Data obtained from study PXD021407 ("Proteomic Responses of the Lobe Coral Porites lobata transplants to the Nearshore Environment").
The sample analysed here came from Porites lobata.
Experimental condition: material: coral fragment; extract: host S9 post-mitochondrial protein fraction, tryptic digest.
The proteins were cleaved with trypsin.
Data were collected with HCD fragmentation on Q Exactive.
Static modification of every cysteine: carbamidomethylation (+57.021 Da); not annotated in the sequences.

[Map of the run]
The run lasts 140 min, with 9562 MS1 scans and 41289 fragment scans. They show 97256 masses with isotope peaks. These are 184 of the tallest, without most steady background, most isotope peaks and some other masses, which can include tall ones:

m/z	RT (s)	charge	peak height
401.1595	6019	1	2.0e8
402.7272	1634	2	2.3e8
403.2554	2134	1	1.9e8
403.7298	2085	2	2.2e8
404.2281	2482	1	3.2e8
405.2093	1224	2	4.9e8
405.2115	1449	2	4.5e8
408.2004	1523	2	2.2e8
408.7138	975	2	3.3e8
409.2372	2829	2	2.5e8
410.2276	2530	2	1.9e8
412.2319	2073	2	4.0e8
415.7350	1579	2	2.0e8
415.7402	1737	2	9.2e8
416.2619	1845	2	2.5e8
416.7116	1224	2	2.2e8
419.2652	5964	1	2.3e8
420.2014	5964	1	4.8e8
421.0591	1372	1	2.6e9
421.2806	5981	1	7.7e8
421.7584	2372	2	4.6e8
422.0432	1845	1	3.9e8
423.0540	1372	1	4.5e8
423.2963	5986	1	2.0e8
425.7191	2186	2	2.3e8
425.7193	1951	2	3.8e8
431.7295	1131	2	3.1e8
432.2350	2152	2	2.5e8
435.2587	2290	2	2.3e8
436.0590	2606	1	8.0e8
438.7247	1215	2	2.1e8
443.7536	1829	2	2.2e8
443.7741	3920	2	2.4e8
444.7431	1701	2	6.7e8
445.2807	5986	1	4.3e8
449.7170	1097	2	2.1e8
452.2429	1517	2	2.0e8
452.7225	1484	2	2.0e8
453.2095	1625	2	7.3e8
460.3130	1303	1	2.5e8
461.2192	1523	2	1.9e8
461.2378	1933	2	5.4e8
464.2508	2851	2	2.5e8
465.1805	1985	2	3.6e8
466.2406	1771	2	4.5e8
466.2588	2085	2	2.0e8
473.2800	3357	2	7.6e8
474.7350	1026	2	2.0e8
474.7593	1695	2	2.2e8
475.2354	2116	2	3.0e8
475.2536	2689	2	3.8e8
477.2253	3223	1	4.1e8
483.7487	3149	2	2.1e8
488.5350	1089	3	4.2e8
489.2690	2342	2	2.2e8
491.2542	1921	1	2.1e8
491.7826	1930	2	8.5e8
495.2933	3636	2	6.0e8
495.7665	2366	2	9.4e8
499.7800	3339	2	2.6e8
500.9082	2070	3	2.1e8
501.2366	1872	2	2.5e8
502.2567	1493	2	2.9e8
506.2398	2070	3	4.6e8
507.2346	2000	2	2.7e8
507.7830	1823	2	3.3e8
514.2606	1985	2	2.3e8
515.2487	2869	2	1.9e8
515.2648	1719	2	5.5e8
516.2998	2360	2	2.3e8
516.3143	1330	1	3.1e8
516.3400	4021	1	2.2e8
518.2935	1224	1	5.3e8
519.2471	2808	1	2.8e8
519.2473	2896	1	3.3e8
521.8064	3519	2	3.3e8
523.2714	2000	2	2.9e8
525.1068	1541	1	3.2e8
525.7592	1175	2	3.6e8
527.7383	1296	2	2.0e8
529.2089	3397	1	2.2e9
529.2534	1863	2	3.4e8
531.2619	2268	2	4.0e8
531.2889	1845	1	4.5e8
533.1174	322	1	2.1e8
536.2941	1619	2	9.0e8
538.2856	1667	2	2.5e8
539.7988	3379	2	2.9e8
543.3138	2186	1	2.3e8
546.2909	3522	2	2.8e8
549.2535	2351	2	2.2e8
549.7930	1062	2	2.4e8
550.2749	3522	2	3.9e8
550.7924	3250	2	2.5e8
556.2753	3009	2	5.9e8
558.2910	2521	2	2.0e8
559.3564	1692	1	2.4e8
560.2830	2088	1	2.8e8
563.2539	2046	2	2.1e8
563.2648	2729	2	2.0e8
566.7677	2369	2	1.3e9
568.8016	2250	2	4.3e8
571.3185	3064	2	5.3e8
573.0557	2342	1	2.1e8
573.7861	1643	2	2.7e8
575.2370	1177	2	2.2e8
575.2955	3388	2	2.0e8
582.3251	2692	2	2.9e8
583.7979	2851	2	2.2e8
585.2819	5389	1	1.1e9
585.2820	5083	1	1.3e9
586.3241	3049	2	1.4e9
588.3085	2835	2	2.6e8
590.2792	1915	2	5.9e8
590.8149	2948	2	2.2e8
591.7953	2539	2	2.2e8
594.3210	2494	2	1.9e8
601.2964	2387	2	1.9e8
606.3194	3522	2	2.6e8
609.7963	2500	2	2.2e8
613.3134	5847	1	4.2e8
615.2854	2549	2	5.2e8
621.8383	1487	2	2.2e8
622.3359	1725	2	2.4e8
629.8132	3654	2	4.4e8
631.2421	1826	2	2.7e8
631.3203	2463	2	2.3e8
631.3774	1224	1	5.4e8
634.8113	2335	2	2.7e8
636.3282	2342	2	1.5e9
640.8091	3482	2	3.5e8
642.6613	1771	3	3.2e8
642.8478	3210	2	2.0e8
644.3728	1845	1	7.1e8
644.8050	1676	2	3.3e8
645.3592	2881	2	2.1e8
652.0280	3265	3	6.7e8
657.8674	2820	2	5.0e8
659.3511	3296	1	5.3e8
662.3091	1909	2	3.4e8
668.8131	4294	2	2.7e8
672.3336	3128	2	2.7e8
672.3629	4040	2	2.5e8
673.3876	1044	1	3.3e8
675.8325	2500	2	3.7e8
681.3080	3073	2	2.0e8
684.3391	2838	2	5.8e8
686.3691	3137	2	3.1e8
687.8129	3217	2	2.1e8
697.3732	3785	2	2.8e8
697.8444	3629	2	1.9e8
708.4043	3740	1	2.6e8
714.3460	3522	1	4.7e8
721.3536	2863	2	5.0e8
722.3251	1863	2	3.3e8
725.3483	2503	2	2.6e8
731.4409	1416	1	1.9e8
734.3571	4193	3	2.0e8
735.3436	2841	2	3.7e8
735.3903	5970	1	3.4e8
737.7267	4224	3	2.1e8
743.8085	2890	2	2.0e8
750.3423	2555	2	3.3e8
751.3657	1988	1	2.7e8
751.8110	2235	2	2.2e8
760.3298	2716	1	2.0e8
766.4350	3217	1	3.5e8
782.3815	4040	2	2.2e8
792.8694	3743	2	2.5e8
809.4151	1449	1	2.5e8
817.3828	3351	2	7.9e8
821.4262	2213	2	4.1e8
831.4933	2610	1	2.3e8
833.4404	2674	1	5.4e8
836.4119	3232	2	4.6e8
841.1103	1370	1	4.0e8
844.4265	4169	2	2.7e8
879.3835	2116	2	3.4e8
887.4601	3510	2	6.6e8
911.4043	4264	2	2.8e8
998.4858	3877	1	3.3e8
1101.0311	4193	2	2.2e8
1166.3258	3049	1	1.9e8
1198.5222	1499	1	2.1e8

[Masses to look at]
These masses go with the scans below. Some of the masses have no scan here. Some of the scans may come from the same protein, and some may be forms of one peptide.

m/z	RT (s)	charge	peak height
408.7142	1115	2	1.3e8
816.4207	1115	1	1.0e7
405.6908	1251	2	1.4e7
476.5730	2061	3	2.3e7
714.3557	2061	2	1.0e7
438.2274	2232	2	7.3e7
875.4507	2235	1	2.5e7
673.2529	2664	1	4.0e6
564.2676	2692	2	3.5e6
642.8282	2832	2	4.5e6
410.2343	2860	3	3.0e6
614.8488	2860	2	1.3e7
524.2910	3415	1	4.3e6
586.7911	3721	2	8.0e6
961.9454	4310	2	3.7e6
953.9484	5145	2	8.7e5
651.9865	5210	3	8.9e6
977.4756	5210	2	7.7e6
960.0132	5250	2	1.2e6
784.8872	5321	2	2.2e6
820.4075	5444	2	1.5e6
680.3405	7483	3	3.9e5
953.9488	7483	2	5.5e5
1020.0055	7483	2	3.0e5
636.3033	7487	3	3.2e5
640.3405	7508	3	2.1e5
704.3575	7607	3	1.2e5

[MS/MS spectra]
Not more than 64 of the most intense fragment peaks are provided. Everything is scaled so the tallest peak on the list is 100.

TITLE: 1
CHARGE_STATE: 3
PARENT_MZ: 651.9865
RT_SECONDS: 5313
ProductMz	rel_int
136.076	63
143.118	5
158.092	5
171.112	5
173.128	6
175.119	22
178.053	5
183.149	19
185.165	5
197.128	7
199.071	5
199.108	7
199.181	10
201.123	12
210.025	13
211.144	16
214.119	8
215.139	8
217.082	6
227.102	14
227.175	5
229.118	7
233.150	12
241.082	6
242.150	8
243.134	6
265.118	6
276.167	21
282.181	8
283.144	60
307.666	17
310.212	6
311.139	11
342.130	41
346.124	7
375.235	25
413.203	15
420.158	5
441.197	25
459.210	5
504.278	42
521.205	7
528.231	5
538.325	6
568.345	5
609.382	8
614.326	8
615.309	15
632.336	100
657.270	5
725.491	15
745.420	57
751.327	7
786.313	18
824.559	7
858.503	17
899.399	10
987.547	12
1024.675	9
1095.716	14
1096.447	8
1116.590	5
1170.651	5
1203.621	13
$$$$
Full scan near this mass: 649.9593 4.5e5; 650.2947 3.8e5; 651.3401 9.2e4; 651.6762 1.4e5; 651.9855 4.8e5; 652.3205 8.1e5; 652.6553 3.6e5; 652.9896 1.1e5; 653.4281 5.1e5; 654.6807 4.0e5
Best match: FYPEDVSEELIQEVTR
Conf.: 0.99
Not ruled out: none
Assigned peaks: 632.336 -> y5; 136.076 -> imm Y; 283.144 -> a2; 745.420 -> y6; 504.278 -> y4; 342.130 -> internal-PED; 375.235 -> y3; 441.197 -> internal-PEDV; 175.119 -> y1; 276.167 -> y2; 858.503 -> y7; 307.666 -> y5-H2O 2+; 615.309 -> y5-NH3; 227.102 -> internal-PE; 1203.621 -> y10; 987.547 -> y8; 201.123 -> internal-VT; 311.139 -> b2; 199.181 -> internal-LI-CO; 215.139 -> internal-EL-CO; 242.150 -> internal-IQ; 614.326 -> y5-H2O; 1096.447 -> b9; 346.124 -> internal-SEE; 199.108 -> internal-PE-CO; 751.327 -> b6; 229.118 -> internal-EV; 217.082 -> internal-SE; 173.128 -> internal-VT-CO; 243.134 -> internal-EL; 1116.590 -> y9; 199.071 -> internal-SE-H2O; 158.092 -> y1-NH3; 459.210 -> internal-SEEL; 528.231 -> internal-PEDVS; 227.175 -> internal-LI; 657.270 -> internal-PEDVSE

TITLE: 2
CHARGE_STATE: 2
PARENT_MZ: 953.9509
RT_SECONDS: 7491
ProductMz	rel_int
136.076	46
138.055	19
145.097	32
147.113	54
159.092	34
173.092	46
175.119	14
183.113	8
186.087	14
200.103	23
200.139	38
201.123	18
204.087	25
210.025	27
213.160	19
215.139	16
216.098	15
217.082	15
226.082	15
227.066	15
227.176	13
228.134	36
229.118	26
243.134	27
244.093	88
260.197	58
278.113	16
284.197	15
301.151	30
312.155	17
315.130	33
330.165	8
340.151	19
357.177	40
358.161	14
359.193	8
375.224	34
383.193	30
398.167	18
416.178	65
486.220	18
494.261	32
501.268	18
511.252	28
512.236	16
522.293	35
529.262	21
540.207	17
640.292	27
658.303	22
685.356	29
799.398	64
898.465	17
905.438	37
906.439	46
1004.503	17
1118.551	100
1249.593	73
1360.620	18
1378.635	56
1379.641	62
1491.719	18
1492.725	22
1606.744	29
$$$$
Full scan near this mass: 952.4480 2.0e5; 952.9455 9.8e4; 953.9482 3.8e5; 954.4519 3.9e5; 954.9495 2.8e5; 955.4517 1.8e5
Best match: TAQDLEMYGVNYFDIK
Conf.: 0.99
Not ruled out: none
Assigned peaks: 1118.551 -> y9; 244.093 -> internal-QD; 1249.593 -> y10; 416.178 -> b4; 799.398 -> y6; 1379.641 -> y11 13C; 260.197 -> y2; 1378.635 -> y11; 147.113 -> y1; 136.076 -> imm Y; 173.092 -> b2; 357.177 -> internal-QDL; 522.293 -> y4; 375.224 -> y3; 315.130 -> internal-AQD; 145.097 -> a2; 301.151 -> b3; 685.356 -> y5; 1606.744 -> y13; 511.252 -> b5-H2O; 243.134 -> internal-LE; 640.292 -> b6-H2O; 229.118 -> internal-DL; 200.103 -> internal-AQ; 658.303 -> b6; 1492.725 -> y12 13C; 529.262 -> b5; 340.151 -> internal-DLE-H2O; 398.167 -> b4-H2O; 1360.620 -> y11-H2O; 201.123 -> internal-DL-CO; 1491.719 -> y12; 501.268 -> a5; 486.220 -> internal-QDLE; 540.207 -> internal-NYFD; 898.465 -> y7; 278.113 -> internal-NY; 512.236 -> b5-NH3; 215.139 -> internal-LE-CO; 216.098 -> internal-QD-CO; 358.161 -> internal-DLE

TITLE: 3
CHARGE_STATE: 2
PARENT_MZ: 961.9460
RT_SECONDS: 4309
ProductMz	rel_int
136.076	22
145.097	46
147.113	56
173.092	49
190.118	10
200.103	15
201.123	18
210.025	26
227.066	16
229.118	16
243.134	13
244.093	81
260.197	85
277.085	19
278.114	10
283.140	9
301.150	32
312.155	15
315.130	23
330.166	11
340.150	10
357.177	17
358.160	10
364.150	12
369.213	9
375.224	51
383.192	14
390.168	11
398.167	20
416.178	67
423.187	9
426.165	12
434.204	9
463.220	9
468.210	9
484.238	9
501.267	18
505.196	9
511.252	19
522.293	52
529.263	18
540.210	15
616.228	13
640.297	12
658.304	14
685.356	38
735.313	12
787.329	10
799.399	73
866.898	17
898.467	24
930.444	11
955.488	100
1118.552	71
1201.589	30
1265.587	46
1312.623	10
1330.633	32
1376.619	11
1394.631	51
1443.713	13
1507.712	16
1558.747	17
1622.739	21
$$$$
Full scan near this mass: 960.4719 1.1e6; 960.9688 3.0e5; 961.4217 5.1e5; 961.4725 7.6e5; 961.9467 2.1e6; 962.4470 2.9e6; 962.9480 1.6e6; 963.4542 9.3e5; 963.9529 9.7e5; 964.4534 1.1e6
Compared with scan 2, the neutral mass is about 15.99 Da heavier. Recurring here: that scan's y1, y2, y3, y4, y5, y6, y7 and y9. Moved by the same mass: scan 2's y10 to 1265.587, y11 to 1394.631, y12 to 1507.712, y13 to 1622.739.
Best match: TAQDLEM(+15.99)YGVNYFDIK
Conf.: 0.99
Not ruled out: none
Assigned peaks: 955.488 -> y8; 260.197 -> y2; 244.093 -> internal-QD; 799.399 -> y6; 1118.552 -> y9; 416.178 -> b4; 147.113 -> y1; 522.293 -> y4; 375.224 -> y3; 1394.631 -> y11; 173.092 -> b2; 145.097 -> a2; 1265.587 -> y10; 685.356 -> y5; 301.150 -> b3; 1330.633 -> y11-CH4SO; 1201.589 -> y10-CH4SO; 898.467 -> y7; 315.130 -> internal-AQD; 136.076 -> imm Y; 1622.739 -> y13; 398.167 -> b4-H2O; 511.252 -> b5-H2O; 277.085 -> internal-EM(+15.99); 501.267 -> a5; 529.263 -> b5; 201.123 -> internal-DL-CO; 357.177 -> internal-QDL; 1558.747 -> y13-CH4SO; 866.898 -> y14-H2O 2+; 229.118 -> internal-DL; 1507.712 -> y12; 540.210 -> internal-NYFD; 200.103 -> internal-AQ; 658.304 -> b6; 1443.713 -> y12-CH4SO; 243.134 -> internal-LE; 426.165 -> internal-YFD; 640.297 -> b6-H2O; 1376.619 -> y11-H2O; 390.168 -> internal-LEM(+15.99); 358.160 -> internal-DLE; 787.329 -> b7-H2O; 278.114 -> internal-NY; 340.150 -> internal-DLE-H2O; 283.140 -> b3-H2O; 505.196 -> internal-DLEM(+15.99); 434.204 -> internal-YGVN

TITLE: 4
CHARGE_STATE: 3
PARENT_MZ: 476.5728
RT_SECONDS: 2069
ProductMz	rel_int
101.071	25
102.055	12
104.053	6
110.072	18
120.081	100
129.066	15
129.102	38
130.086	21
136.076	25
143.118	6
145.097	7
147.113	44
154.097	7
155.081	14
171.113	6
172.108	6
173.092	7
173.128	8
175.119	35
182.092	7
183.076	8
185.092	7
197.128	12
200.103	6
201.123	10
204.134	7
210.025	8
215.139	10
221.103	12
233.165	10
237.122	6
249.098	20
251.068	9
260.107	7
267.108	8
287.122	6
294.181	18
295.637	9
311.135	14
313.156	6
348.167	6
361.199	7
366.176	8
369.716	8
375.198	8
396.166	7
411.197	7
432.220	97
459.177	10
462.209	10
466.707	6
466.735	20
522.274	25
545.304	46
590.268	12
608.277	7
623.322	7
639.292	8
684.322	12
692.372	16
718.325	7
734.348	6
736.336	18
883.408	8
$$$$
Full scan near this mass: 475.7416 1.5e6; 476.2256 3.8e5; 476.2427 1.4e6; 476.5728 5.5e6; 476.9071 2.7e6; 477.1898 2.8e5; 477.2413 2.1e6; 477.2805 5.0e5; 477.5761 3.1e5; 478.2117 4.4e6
Best match: EVHNQQFLGAER
Conf.: 0.98
Not ruled out: none
Assigned peaks: 120.081 -> imm F; 432.220 -> y4; 545.304 -> y5; 175.119 -> y1; 101.071 -> imm Q; 736.336 -> b6; 110.072 -> imm H; 692.372 -> y6; 129.066 -> internal-GA; 102.055 -> a1; 590.268 -> b5-H2O; 201.123 -> a2; 462.209 -> b4-H2O; 295.637 -> b5-H2O 2+; 883.408 -> b7; 366.176 -> b3; 375.198 -> y3; 608.277 -> b5; 718.325 -> b6-H2O; 143.118 -> internal-LG-CO; 348.167 -> b3-H2O; 171.113 -> internal-LG

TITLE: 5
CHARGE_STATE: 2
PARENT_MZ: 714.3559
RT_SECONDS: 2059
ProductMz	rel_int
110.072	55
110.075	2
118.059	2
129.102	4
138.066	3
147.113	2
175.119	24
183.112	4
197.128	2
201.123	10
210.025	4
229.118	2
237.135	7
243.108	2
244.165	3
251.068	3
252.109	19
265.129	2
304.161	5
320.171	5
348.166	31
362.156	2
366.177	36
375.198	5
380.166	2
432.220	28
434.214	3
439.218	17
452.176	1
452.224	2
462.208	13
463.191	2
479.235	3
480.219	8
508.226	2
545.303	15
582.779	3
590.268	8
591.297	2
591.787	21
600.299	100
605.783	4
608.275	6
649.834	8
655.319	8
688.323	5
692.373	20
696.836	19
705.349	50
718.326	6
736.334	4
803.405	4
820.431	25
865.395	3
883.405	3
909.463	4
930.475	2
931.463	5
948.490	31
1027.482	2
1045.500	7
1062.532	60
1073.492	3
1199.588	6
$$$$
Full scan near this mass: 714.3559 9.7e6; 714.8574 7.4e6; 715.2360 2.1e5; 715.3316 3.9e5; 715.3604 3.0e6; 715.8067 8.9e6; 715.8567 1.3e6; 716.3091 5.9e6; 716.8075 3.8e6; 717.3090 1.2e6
The same neutral mass as scan 4, in a different charge state and at about the same time. Recurring here: that scan's b5, b6, b7, y1, y3, y4, y5 and y6.
Best match: EVHNQQFLGAER
Conf.: 0.99
Not ruled out: none
Assigned peaks: 600.299 -> y10 2+; 1062.532 -> y9; 110.072 -> imm H; 705.349 -> prec-H2O 2+; 366.177 -> b3; 348.166 -> b3-H2O; 948.490 -> y8; 432.220 -> y4; 820.431 -> y7; 175.119 -> y1; 591.787 -> y10-NH3 2+; 692.373 -> y6; 252.109 -> internal-HN; 545.303 -> y5; 462.208 -> b4-H2O; 201.123 -> a2; 649.834 -> y11 2+; 590.268 -> b5-H2O; 480.219 -> b4; 237.135 -> internal-VH; 1045.500 -> y9-NH3; 608.275 -> b5; 1199.588 -> y10; 718.326 -> b6-H2O; 304.161 -> y2; 931.463 -> y8-NH3; 375.198 -> y3; 736.334 -> b6; 803.405 -> y7-NH3; 479.235 -> internal-VHNQ; 883.405 -> b7; 865.395 -> b7-H2O; 380.166 -> internal-HNQ; 452.224 -> a4; 930.475 -> y8-H2O; 508.226 -> internal-HNQQ; 463.191 -> b4-NH3; 229.118 -> b2; 591.297 -> y10-H2O 2+; 243.108 -> internal-NQ

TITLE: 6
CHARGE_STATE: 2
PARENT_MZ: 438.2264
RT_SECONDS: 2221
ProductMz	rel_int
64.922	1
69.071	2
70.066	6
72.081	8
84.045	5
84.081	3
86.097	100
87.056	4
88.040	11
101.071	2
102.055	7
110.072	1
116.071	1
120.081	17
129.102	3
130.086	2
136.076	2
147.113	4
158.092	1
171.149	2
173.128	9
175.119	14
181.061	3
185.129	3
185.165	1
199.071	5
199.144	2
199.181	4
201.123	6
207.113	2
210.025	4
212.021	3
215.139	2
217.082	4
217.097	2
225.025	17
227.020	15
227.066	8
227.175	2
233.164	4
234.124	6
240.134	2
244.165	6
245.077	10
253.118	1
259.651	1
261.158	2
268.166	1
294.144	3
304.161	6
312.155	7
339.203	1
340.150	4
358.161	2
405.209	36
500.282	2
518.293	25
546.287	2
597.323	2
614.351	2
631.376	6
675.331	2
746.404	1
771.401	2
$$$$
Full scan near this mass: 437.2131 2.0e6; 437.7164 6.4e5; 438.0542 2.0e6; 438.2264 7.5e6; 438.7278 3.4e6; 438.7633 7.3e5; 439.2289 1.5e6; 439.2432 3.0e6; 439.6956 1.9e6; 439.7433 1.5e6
Best match: EDILTER
Conf.: 0.99
Not ruled out: none
Assigned peaks: 86.097 -> imm L/I; 405.209 -> y3; 518.293 -> y4; 175.119 -> y1; 88.040 -> imm D; 245.077 -> b2; 227.066 -> b2-H2O; 102.055 -> a1; 631.376 -> y5; 304.161 -> y2; 84.045 -> imm E-H2O; 199.181 -> internal-IL-CO; 217.082 -> a2; 340.150 -> b3-H2O; 500.282 -> y4-H2O; 227.175 -> internal-IL; 614.351 -> y5-NH3; 215.139 -> internal-LT; 358.161 -> b3; 259.651 -> y4 2+; 746.404 -> y6; 158.092 -> y1-NH3

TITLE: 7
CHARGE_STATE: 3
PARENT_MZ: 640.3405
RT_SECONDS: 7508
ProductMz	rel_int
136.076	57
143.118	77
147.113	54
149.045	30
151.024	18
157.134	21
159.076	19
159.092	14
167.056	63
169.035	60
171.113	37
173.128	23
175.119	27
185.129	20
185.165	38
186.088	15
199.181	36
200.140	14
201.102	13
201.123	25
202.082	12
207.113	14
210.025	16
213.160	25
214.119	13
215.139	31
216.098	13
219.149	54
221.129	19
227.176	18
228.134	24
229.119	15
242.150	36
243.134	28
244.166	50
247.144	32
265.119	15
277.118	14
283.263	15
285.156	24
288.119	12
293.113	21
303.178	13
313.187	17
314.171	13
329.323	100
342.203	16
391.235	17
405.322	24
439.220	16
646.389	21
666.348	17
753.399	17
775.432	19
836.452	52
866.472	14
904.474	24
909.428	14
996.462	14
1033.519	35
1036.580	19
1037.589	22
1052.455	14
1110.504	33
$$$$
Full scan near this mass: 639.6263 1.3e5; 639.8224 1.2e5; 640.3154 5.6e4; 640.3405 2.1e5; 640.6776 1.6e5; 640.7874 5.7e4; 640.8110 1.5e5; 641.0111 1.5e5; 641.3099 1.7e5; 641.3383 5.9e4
Best match: GTELNLGVDALGLNIYEK
Conf.: 0.90
Not ruled out: none
Assigned peaks: 136.076 -> imm Y; 147.113 -> y1; 836.452 -> y7; 159.076 -> b2; 666.348 -> y5; 439.220 -> y3; 288.119 -> b3

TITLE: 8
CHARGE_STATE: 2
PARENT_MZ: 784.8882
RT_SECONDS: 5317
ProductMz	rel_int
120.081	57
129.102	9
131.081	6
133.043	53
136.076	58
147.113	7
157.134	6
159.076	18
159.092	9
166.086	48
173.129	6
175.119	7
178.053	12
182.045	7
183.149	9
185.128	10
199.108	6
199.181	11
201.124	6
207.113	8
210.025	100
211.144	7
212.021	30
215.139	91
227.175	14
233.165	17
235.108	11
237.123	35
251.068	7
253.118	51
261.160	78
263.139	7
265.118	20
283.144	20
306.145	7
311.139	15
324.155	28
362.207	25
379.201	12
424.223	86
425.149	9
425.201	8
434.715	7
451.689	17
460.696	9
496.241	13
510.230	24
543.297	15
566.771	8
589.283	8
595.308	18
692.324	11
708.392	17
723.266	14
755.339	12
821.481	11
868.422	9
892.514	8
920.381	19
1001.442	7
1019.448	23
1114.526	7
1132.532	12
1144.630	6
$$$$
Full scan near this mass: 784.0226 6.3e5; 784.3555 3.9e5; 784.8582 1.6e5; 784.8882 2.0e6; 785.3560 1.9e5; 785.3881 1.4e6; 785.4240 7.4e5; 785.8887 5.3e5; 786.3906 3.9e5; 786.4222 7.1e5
Best match: TYCPPETAVLLASF
Conf.: 0.99
Not ruled out: none
Assigned peaks: 136.076 -> imm Y; 120.081 -> imm F; 133.043 -> imm C(cam); 253.118 -> y2; 166.086 -> y1; 237.123 -> a2; 324.155 -> y3; 1019.448 -> b9; 265.118 -> b2; 920.381 -> b8; 595.308 -> internal-PPETAV; 496.241 -> internal-PPETA; 1132.532 -> b10; 235.108 -> y2-H2O; 821.481 -> y8; 425.149 -> b3; 425.201 -> internal-PPET; 1001.442 -> b9-H2O; 1114.526 -> b10-H2O; 306.145 -> y3-H2O; 1144.630 -> y11

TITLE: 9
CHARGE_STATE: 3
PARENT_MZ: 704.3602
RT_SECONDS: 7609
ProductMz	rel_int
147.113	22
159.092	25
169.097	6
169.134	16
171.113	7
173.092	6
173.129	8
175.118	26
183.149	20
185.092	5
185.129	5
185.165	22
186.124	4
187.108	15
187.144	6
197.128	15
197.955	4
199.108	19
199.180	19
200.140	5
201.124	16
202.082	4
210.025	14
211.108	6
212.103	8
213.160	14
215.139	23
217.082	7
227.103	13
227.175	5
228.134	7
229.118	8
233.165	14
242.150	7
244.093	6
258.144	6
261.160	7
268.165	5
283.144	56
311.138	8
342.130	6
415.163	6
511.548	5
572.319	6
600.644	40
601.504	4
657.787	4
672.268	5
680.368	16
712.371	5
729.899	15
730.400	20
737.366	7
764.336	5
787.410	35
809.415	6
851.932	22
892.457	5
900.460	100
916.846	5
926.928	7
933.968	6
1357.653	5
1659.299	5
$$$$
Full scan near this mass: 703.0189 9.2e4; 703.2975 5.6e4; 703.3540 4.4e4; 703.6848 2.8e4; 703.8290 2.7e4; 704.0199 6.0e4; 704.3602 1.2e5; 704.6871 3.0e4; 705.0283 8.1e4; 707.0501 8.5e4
Best match: FYPEDVSEELIQEVTRR picked at isotope +1
Conf.: 0.90
Not ruled out: none
Assigned peaks: 900.460 -> y15 2+; 283.144 -> a2; 600.644 -> y15 3+; 787.410 -> y13 2+; 175.118 -> y1; 851.932 -> y14 2+; 730.400 -> y12 2+ 13C; 680.368 -> y11 2+; 729.899 -> y12 2+; 311.138 -> b2; 572.319 -> y9 2+; 342.130 -> internal-PED

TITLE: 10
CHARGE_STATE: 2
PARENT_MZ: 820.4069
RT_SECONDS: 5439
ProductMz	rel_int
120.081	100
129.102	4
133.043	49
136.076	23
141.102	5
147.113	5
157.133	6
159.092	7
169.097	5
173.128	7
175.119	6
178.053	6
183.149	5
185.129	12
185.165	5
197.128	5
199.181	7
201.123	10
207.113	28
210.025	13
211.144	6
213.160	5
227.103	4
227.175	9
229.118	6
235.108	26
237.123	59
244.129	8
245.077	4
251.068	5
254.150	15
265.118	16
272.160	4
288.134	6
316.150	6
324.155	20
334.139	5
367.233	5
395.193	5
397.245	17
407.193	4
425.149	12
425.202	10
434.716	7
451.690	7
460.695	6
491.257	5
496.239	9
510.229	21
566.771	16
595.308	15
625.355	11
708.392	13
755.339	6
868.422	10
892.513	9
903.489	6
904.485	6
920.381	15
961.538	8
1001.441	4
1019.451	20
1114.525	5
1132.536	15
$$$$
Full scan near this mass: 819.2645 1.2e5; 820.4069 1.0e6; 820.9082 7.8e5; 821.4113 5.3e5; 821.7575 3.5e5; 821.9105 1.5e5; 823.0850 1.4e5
Relative to scan 8, this peptide measures about 71.04 Da heavier. Recurring here: scan 8's b2, b3, b8, b9 and b10. Shifted by that mass: that scan's y1 to 237.123 (y2 here), y2 to 324.155 (y3 here), y3 to 395.193 (y4 here), y8 to 892.513 (y9 here).
Best match: TYCPPETAVLLASFA
Conf.: 0.99
Not ruled out: none
Assigned peaks: 120.081 -> imm F; 237.123 -> y2; 133.043 -> imm C(cam); 136.076 -> imm Y; 1019.451 -> b9; 324.155 -> y3; 265.118 -> b2; 1132.536 -> b10; 595.308 -> internal-PPETAV; 920.381 -> b8; 254.150 -> internal-TAV-H2O; 425.149 -> b3; 425.202 -> internal-PPET; 496.239 -> internal-PPETA; 892.513 -> y9; 1114.525 -> b10-H2O; 395.193 -> y4; 1001.441 -> b9-H2O; 272.160 -> internal-TAV

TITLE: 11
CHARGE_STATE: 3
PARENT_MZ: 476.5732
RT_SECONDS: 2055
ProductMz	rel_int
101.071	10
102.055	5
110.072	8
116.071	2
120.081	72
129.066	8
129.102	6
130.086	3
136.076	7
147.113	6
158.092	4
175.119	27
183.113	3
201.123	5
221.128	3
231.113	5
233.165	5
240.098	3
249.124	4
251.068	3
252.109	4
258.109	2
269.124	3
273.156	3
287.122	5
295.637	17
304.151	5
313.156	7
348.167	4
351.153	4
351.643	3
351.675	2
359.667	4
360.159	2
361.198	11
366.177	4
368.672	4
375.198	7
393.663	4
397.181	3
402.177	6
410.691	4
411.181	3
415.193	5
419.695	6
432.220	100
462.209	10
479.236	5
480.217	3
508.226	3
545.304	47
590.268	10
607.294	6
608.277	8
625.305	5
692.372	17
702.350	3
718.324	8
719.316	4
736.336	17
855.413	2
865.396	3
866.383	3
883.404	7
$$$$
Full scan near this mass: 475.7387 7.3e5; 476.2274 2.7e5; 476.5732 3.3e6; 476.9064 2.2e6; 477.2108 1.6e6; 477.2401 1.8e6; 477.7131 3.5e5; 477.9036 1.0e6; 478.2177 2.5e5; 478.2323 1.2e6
The same neutral mass as scan 5, in a different charge state and at about the same time. The peaks in common include scan 5's b5, b6, b7, y1, y3, y4, y5 and y6.
Best match: EVHNQQFLGAER
Conf.: 0.99
Not ruled out: none
Assigned peaks: 432.220 -> y4; 120.081 -> imm F; 545.304 -> y5; 175.119 -> y1; 692.372 -> y6; 736.336 -> b6; 295.637 -> b5-H2O 2+; 101.071 -> imm Q; 590.268 -> b5-H2O; 462.209 -> b4-H2O; 129.066 -> internal-GA; 718.324 -> b6-H2O; 608.277 -> b5; 110.072 -> imm H; 375.198 -> y3; 883.404 -> b7; 415.193 -> y4-NH3; 479.236 -> internal-VHNQ; 201.123 -> a2; 102.055 -> a1; 359.667 -> b6-H2O 2+; 348.167 -> b3-H2O; 366.177 -> b3; 158.092 -> y1-NH3; 719.316 -> b6-NH3; 368.672 -> b6 2+; 252.109 -> internal-HN; 240.098 -> internal-GAE-H2O; 866.383 -> b7-NH3; 865.396 -> b7-H2O; 480.217 -> b4; 508.226 -> internal-HNQQ; 273.156 -> y5 2+; 855.413 -> a7; 360.159 -> b6-NH3 2+; 258.109 -> internal-GAE

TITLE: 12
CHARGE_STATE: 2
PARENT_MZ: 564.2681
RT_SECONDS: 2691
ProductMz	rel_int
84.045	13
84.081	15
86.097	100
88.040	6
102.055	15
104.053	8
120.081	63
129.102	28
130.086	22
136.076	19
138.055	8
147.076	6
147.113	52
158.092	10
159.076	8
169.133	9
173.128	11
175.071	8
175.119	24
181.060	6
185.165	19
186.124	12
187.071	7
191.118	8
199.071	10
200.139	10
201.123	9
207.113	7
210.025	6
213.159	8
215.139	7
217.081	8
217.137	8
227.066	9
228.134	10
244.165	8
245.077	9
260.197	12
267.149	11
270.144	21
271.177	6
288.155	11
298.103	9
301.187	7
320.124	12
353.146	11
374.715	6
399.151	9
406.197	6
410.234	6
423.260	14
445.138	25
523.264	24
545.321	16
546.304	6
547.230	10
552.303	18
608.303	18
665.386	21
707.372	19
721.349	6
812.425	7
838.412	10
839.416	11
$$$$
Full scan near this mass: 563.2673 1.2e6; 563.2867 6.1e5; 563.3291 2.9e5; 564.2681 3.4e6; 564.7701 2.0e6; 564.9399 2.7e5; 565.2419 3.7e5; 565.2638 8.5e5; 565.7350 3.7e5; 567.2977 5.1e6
Best match: EDAM(+15.99)IEYLK
Conf.: 0.99
Not ruled out: none
Assigned peaks: 86.097 -> imm L/I; 147.113 -> y1; 129.102 -> y1-H2O; 445.138 -> b4-H2O; 130.086 -> y1-NH3; 665.386 -> y5; 136.076 -> imm Y; 552.303 -> y4; 102.055 -> a1; 84.081 -> imm K-NH3; 423.260 -> y3; 84.045 -> imm E-H2O; 260.197 -> y2; 227.066 -> b2-H2O; 298.103 -> b3-H2O; 399.151 -> b4-CH4SO; 245.077 -> b2; 104.053 -> imm M; 217.081 -> a2; 812.425 -> y6; 406.197 -> internal-IEY; 88.040 -> imm D
Likely interfering peptide: SSLMVGSYGPK [z=2] - 175.071 -> b2; 244.165 -> y2; 288.155 -> b3; 301.187 -> y3; 608.303 -> y6; 707.372 -> y7; 838.412 -> y8

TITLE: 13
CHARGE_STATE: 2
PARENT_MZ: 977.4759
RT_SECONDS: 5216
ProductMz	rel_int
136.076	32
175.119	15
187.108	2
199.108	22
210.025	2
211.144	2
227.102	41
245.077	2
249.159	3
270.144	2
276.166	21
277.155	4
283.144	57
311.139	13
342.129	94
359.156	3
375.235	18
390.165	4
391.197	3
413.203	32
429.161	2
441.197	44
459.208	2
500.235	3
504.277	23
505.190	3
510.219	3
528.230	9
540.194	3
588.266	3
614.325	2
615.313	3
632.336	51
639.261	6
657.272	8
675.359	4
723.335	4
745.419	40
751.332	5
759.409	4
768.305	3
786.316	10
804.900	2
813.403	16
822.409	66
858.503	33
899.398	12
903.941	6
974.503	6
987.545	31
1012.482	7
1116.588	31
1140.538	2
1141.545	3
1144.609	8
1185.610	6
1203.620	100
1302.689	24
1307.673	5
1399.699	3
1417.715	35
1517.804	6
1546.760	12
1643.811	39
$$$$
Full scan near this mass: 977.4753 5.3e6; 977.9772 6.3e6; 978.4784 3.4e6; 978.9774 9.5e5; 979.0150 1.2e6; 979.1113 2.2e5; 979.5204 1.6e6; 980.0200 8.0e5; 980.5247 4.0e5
Same neutral mass as scan 1, at another charge, but 2 min earlier. The peaks in common include that scan's y3, y4, y5, y6, y7, y8, y9 and y10.
Best match: FYPEDVSEELIQEVTR
Conf.: 0.99
Not ruled out: none
Assigned peaks: 1203.620 -> y10; 342.129 -> internal-PED; 822.409 -> y14 2+; 283.144 -> a2; 632.336 -> y5; 441.197 -> internal-PEDV; 227.102 -> internal-PE; 745.419 -> y6; 1643.811 -> y14; 1417.715 -> y12; 858.503 -> y7; 136.076 -> imm Y; 987.545 -> y8; 1116.588 -> y9; 1302.689 -> y11; 504.277 -> y4; 199.108 -> internal-PE-CO; 276.166 -> y2; 375.235 -> y3; 813.403 -> y14-H2O 2+; 175.119 -> y1; 311.139 -> b2; 1546.760 -> y13; 528.230 -> internal-PEDVS; 657.272 -> internal-PEDVSE; 903.941 -> y15 2+; 1185.610 -> y10-H2O; 751.332 -> b6; 723.335 -> a6; 390.165 -> internal-YPE; 505.190 -> internal-YPED; 615.313 -> y5-NH3; 1399.699 -> y12-H2O; 459.208 -> internal-SEEL; 187.108 -> internal-VS; 245.077 -> internal-ED; 614.325 -> y5-H2O

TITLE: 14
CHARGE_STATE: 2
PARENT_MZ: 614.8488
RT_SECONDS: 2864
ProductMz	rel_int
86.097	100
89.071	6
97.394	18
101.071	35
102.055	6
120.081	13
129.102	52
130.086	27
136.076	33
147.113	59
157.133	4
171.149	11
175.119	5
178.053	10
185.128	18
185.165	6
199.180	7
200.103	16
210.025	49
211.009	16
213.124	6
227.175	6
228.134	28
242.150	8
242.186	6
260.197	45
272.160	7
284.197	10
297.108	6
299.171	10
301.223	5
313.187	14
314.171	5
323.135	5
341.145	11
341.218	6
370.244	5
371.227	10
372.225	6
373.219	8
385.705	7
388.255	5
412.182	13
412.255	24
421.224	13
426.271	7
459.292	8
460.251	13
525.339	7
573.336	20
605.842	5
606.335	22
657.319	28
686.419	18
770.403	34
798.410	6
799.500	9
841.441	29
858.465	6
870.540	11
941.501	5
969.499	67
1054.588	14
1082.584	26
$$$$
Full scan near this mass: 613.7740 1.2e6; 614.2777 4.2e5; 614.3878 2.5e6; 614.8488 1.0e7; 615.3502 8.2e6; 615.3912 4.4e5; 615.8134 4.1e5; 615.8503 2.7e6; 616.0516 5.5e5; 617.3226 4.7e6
Best match: RLEEEIAQLK
Conf.: 0.99
Not ruled out: none
Assigned peaks: 86.097 -> imm L/I; 969.499 -> b8; 147.113 -> y1; 129.102 -> y1-H2O; 260.197 -> y2; 101.071 -> imm Q; 770.403 -> b6; 841.441 -> b7; 657.319 -> b5; 130.086 -> y1-NH3; 1082.584 -> b9; 606.335 -> prec-NH3 2+; 185.128 -> internal-IA; 200.103 -> internal-AQ; 1054.588 -> a9; 313.187 -> internal-IAQ; 421.224 -> b7 2+; 371.227 -> y3-NH3; 242.150 -> internal-QL; 459.292 -> y4; 426.271 -> internal-IAQL; 385.705 -> b6 2+; 242.186 -> y2-H2O; 102.055 -> imm E; 370.244 -> y3-H2O; 941.501 -> y8-H2O; 605.842 -> prec-H2O 2+; 314.171 -> internal-EIA; 388.255 -> y3; 157.133 -> internal-IA-CO

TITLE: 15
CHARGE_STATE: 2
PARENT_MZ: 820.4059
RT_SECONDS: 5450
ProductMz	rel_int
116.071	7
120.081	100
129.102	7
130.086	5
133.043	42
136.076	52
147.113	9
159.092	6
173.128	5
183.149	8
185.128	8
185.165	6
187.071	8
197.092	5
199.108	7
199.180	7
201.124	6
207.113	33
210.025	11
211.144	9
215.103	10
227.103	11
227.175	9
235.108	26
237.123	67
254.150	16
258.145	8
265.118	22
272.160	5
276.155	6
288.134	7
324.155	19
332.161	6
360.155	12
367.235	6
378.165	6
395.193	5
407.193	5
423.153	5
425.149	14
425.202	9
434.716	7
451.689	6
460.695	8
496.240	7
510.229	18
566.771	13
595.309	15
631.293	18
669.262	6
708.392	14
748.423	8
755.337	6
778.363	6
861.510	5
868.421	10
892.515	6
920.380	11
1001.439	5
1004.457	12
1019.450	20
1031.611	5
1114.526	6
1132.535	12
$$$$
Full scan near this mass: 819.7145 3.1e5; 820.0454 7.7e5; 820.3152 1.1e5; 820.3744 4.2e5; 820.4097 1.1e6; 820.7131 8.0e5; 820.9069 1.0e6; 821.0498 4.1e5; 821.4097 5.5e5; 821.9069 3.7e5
The same precursor as scan 10 and at about the same time. Recurring here: scan 10's b3, b8, b9, b10, y2, y3, y4 and y9.
Best match: TYCPPETAVLLASFA
Conf.: 0.99
Not ruled out: none
Assigned peaks: 120.081 -> imm F; 237.123 -> y2; 136.076 -> imm Y; 133.043 -> imm C(cam); 207.113 -> internal-SF-CO; 235.108 -> internal-SF; 265.118 -> b2; 1019.450 -> b9; 324.155 -> y3; 254.150 -> internal-TAV-H2O; 595.309 -> internal-PPETAV; 425.149 -> b3; 1132.535 -> b10; 920.380 -> b8; 227.103 -> internal-PE; 227.175 -> internal-LL; 425.202 -> internal-PPET; 185.128 -> internal-LA; 199.108 -> internal-PE-CO; 199.180 -> internal-LL-CO; 496.240 -> internal-PPETA; 892.515 -> y9; 1114.526 -> b10-H2O; 272.160 -> internal-TAV; 1001.439 -> b9-H2O; 395.193 -> y4

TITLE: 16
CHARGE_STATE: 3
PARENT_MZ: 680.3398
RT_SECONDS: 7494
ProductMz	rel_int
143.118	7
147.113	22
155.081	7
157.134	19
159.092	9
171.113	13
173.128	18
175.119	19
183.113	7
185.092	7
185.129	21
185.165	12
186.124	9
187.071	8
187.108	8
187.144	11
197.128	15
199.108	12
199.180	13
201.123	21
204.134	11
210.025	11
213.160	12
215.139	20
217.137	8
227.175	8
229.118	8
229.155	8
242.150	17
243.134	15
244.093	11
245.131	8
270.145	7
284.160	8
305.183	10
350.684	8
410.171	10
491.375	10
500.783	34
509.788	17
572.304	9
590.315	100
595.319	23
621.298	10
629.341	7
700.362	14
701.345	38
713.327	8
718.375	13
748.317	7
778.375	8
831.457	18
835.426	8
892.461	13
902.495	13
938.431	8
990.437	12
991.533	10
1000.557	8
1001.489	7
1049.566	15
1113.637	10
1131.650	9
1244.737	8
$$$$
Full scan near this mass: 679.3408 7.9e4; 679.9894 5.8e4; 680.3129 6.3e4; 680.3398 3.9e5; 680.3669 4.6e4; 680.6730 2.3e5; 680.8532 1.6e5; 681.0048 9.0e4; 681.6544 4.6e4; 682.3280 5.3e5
Best match: VTTMDAELEFAIQPSTTGK
Conf.: 0.99
Not ruled out: none
Assigned peaks: 590.315 -> y6; 701.345 -> y7-NH3; 147.113 -> y1; 201.123 -> b2; 185.129 -> internal-AI; 215.139 -> internal-EL-CO; 157.134 -> internal-AI-CO; 173.128 -> a2; 831.457 -> y8; 242.150 -> internal-IQ; 243.134 -> internal-EL; 1049.566 -> y10; 700.362 -> y7-H2O; 718.375 -> y7; 902.495 -> y9; 990.437 -> b9; 204.134 -> y2; 305.183 -> y3; 572.304 -> y6-H2O; 186.124 -> y2-H2O; 187.108 -> y2-NH3; 187.071 -> internal-DA; 284.160 -> b3-H2O; 350.684 -> y7-H2O 2+; 183.113 -> b2-H2O; 185.092 -> internal-PS; 748.317 -> b7

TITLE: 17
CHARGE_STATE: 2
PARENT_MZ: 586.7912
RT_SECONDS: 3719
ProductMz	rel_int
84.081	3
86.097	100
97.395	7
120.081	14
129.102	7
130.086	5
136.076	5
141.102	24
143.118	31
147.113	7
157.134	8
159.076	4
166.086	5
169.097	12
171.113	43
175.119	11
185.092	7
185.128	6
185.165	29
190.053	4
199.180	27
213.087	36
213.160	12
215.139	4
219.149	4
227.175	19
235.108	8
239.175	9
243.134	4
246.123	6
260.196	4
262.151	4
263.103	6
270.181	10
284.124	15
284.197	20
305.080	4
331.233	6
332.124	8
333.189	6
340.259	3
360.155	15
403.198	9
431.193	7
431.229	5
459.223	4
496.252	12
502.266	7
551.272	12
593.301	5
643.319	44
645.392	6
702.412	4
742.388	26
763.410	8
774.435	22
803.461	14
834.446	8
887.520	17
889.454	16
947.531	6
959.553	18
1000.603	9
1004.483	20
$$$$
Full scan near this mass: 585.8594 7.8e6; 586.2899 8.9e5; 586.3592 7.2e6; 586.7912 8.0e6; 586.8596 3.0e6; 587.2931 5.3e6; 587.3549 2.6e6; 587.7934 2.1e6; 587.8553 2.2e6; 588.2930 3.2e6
Best match: APDFVFYASR
Conf.: 0.99
Not ruled out: none
Assigned peaks: 643.319 -> y5; 742.388 -> y6; 141.102 -> a2; 1004.483 -> y8; 889.454 -> y7; 284.124 -> b3; 360.155 -> internal-PDF; 120.081 -> imm F; 551.272 -> y9 2+; 496.252 -> y4; 169.097 -> b2; 175.119 -> y1; 403.198 -> a4; 431.193 -> b4; 333.189 -> y3; 136.076 -> imm Y; 262.151 -> y2; 459.223 -> internal-PDFV
Likely interfering peptide: IVGVTSLDIVR [z=2] - 213.160 -> b2; 270.181 -> b3; 702.412 -> y6; 803.461 -> y7; 959.553 -> y9

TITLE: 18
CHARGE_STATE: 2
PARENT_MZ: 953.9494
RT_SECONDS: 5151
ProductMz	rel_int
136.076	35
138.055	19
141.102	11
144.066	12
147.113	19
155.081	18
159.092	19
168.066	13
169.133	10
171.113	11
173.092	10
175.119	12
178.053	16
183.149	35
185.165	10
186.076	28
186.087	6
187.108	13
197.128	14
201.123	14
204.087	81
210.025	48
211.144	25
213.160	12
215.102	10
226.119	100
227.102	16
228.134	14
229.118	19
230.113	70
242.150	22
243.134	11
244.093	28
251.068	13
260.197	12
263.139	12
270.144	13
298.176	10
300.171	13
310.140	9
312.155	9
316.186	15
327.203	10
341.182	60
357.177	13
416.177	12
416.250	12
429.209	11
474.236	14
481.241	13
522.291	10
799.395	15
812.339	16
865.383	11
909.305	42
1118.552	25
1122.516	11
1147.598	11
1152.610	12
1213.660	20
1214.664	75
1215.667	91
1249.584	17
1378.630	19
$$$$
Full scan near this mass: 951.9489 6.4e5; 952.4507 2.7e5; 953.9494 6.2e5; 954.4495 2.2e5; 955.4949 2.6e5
Same precursor as scan 2, but 39 min earlier. The peaks in common include that scan's b4, y1, y2, y4, y6, y9, y10 and y11.
Best match: TAQDLEMYGVNYFDIK
Conf.: 0.90
Not ruled out: none
Assigned peaks: 136.076 -> imm Y; 1118.552 -> y9; 147.113 -> y1; 1378.630 -> y11; 155.081 -> b2-H2O; 1249.584 -> y10; 799.395 -> y6; 260.197 -> y2; 416.177 -> b4; 522.291 -> y4; 173.092 -> b2

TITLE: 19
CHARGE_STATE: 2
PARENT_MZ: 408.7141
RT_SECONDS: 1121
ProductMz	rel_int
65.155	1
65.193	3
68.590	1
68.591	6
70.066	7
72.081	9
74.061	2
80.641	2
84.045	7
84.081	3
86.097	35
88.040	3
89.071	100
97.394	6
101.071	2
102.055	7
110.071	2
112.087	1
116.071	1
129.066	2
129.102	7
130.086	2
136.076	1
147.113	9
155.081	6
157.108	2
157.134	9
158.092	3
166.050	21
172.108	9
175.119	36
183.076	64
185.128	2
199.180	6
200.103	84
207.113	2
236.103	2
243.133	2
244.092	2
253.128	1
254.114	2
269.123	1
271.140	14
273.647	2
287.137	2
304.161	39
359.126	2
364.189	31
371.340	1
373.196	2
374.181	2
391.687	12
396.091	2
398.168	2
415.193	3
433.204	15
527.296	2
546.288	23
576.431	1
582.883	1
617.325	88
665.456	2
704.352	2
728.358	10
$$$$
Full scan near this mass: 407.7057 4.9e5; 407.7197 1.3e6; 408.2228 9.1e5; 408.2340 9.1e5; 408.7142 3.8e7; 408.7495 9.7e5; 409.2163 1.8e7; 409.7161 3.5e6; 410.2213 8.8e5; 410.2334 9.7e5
Best match: AQALEER
Conf.: 0.99
Not ruled out: none
Assigned peaks: 617.325 -> y5; 200.103 -> b2; 183.076 -> b2-NH3; 304.161 -> y2; 175.119 -> y1; 86.097 -> imm L/I; 364.189 -> y6-H2O 2+; 546.288 -> y4; 433.204 -> y3; 271.140 -> b3; 728.358 -> y6-NH3; 172.108 -> a2; 157.134 -> internal-AL-CO; 102.055 -> imm E; 84.045 -> imm E-H2O; 158.092 -> y1-NH3; 415.193 -> y3-H2O; 254.114 -> b3-NH3; 185.128 -> internal-AL; 273.647 -> y4 2+; 373.196 -> y6 2+; 101.071 -> imm Q; 287.137 -> y2-NH3; 243.133 -> internal-LE; 157.108 -> y1-H2O; 112.087 -> imm R-NH3; 253.128 -> b3-H2O

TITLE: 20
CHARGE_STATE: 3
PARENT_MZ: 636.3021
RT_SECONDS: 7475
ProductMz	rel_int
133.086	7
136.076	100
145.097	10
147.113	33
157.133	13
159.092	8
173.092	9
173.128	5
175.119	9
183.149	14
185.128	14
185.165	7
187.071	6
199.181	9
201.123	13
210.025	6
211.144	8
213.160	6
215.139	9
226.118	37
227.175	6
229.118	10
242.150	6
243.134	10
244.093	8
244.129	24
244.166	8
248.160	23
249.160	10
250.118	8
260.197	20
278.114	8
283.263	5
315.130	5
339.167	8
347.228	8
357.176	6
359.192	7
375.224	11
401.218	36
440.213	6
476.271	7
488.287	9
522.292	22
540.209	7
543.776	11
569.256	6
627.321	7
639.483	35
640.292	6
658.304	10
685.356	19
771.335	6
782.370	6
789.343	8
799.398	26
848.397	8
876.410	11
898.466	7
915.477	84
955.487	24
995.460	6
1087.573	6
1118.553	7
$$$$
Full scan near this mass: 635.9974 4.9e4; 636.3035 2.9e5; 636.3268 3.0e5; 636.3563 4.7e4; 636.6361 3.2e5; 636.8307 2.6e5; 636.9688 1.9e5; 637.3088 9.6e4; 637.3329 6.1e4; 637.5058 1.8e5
Same neutral mass as scan 18, at another charge, but 39 min later. Shared peaks include that scan's b2, y1, y2, y4, y6 and y9.
Best match: TAQDLEMYGVNYFDIK
Conf.: 0.99
Not ruled out: none
Assigned peaks: 136.076 -> imm Y; 147.113 -> y1; 799.398 -> y6; 955.487 -> y8; 522.292 -> y4; 260.197 -> y2; 685.356 -> y5; 375.224 -> y3; 658.304 -> b6; 145.097 -> a2; 173.092 -> b2; 789.343 -> b7; 1118.553 -> y9; 898.466 -> y7; 540.209 -> internal-NYFD; 357.176 -> internal-QDL; 640.292 -> b6-H2O; 782.370 -> y6-NH3; 771.335 -> b7-H2O; 315.130 -> internal-AQD

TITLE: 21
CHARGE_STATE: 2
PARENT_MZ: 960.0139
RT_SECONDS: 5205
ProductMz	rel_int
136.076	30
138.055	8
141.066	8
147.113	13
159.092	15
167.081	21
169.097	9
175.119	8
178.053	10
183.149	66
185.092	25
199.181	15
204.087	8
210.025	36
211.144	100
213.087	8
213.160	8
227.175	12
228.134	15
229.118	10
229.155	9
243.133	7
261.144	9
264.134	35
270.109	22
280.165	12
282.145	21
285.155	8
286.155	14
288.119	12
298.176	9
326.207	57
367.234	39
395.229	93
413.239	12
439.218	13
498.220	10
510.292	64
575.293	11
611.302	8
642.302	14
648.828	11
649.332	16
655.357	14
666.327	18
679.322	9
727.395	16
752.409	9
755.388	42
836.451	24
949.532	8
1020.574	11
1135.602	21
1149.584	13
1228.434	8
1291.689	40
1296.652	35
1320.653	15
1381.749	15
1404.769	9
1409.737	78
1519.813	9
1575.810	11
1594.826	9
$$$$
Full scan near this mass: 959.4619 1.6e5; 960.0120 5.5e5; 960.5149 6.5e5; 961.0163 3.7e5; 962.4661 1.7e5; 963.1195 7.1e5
Same neutral mass as scan 7, at another charge, but 38 min earlier. The peaks in common include that scan's b3, y1, y3 and y7.
Best match: GTELNLGVDALGLNIYEK
Conf.: 0.99
Not ruled out: none
Assigned peaks: 1291.689 -> y12; 136.076 -> imm Y; 836.451 -> y7; 270.109 -> b3-H2O; 1135.602 -> y10; 439.218 -> y3; 147.113 -> y1; 288.119 -> b3; 1020.574 -> y9; 498.220 -> b5-NH3; 1404.769 -> y13; 611.302 -> b6-NH3; 141.066 -> b2-H2O; 949.532 -> y8

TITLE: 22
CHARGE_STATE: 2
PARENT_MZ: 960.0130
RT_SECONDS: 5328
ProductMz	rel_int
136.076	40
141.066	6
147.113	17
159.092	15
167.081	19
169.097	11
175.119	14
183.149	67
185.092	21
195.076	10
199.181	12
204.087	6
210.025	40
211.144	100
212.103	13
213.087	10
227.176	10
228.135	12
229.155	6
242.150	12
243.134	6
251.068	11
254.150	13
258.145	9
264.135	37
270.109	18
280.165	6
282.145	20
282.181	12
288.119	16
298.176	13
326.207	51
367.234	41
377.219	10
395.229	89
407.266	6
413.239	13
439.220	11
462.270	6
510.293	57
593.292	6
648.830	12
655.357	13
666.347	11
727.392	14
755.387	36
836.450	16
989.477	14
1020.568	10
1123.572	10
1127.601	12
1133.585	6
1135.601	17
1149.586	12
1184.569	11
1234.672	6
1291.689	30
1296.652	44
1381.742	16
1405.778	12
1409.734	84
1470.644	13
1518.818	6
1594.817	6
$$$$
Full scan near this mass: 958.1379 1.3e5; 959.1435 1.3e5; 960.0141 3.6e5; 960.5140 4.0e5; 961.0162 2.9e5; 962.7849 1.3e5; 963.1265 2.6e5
Same precursor as scan 21, but 2 min later. Recurring here: scan 21's b3, y1, y3, y7, y9, y10 and y12.
Best match: GTELNLGVDALGLNIYEK
Conf.: 0.99
Not ruled out: none
Assigned peaks: 136.076 -> imm Y; 1291.689 -> y12; 270.109 -> b3-H2O; 1135.601 -> y10; 147.113 -> y1; 288.119 -> b3; 836.450 -> y7; 439.220 -> y3; 666.347 -> y5; 1020.568 -> y9; 1123.572 -> b12-NH3; 258.145 -> y2-H2O; 141.066 -> b2-H2O; 1518.818 -> y14; 1234.672 -> y11

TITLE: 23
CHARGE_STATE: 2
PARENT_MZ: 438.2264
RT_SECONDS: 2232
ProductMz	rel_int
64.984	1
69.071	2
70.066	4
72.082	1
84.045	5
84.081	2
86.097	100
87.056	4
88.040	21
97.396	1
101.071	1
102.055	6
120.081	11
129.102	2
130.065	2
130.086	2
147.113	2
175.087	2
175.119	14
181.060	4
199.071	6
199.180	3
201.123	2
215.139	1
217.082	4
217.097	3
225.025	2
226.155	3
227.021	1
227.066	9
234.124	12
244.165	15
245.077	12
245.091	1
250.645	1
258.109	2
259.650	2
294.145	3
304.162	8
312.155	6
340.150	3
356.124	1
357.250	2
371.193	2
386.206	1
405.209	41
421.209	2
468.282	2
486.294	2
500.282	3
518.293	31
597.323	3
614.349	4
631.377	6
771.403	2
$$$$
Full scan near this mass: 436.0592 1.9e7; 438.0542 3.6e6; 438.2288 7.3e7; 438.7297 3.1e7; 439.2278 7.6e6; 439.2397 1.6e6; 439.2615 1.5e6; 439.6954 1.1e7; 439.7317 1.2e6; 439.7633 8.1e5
The same precursor as scan 6 and at about the same time. Shared peaks include that scan's b2, y1, y2, y3, y4, y4 2+ and y5.
Best match: EDILTER
Conf.: 0.99
Not ruled out: none
Assigned peaks: 86.097 -> imm L/I; 405.209 -> y3; 518.293 -> y4; 88.040 -> imm D; 175.119 -> y1; 245.077 -> b2; 227.066 -> b2-H2O; 304.162 -> y2; 102.055 -> a1; 631.377 -> y5; 84.045 -> imm E-H2O; 614.349 -> y5-NH3; 217.082 -> a2; 500.282 -> y4-H2O; 340.150 -> b3-H2O; 259.650 -> y4 2+; 250.645 -> y4-H2O 2+; 215.139 -> internal-LT

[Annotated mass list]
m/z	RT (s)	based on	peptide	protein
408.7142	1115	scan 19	AQALEER	FERM domain-containing protein (A0ABN8NYM4)
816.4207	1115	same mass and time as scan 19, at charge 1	AQALEER	FERM domain-containing protein (A0ABN8NYM4)
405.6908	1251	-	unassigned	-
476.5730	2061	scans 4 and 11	EVHNQQFLGAER	FERM domain-containing protein (A0ABN8NYM4)
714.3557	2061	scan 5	EVHNQQFLGAER	FERM domain-containing protein (A0ABN8NYM4)
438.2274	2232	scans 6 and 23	EDILTER	FERM domain-containing protein (A0ABN8NYM4)
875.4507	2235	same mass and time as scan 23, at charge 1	EDILTER	FERM domain-containing protein (A0ABN8NYM4)
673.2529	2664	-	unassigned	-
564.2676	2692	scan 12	EDAM(+15.99)IEYLK	FERM domain-containing protein (A0ABN8NYM4)
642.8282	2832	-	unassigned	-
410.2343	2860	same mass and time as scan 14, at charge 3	RLEEEIAQLK	FERM domain-containing protein (A0ABN8NYM4)
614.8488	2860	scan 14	RLEEEIAQLK	FERM domain-containing protein (A0ABN8NYM4)
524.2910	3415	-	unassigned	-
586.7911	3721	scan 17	APDFVFYASR	FERM domain-containing protein (A0ABN8NYM4)
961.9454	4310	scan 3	TAQDLEM(+15.99)YGVNYFDIK	FERM domain-containing protein (A0ABN8NYM4)
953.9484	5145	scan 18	TAQDLEMYGVNYFDIK	FERM domain-containing protein (A0ABN8NYM4)
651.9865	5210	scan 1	FYPEDVSEELIQEVTR	FERM domain-containing protein (A0ABN8NYM4)
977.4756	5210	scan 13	FYPEDVSEELIQEVTR	FERM domain-containing protein (A0ABN8NYM4)
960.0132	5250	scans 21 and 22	GTELNLGVDALGLNIYEK	FERM domain-containing protein (A0ABN8NYM4)
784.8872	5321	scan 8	TYCPPETAVLLASF	FERM domain-containing protein (A0ABN8NYM4)
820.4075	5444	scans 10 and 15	TYCPPETAVLLASFA	FERM domain-containing protein (A0ABN8NYM4)
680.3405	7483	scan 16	VTTMDAELEFAIQPSTTGK	FERM domain-containing protein (A0ABN8NYM4)
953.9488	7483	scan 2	TAQDLEMYGVNYFDIK	FERM domain-containing protein (A0ABN8NYM4)
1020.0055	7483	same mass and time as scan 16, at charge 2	VTTMDAELEFAIQPSTTGK	FERM domain-containing protein (A0ABN8NYM4)
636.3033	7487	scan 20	TAQDLEMYGVNYFDIK	FERM domain-containing protein (A0ABN8NYM4)
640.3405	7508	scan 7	GTELNLGVDALGLNIYEK	FERM domain-containing protein (A0ABN8NYM4)
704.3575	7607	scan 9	FYPEDVSEELIQEVTRR picked at isotope +1	FERM domain-containing protein (A0ABN8NYM4)

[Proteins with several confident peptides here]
- Scans 1, 2, 3, 4, 5, 6, 7, 8, 9, 10, 11, 12, 13, 14, 15, 16, 17, 18, 19, 20, 21, 22 and 23: 13 peptides of FERM domain-containing protein (PLOB_00032309, A0ABN8NYM4). These scans cover residues 9-27, 84-100, 108-129, 140-151, 183-207, 211-228, 262-271, 305-311 and 337-346 of its 611 residues.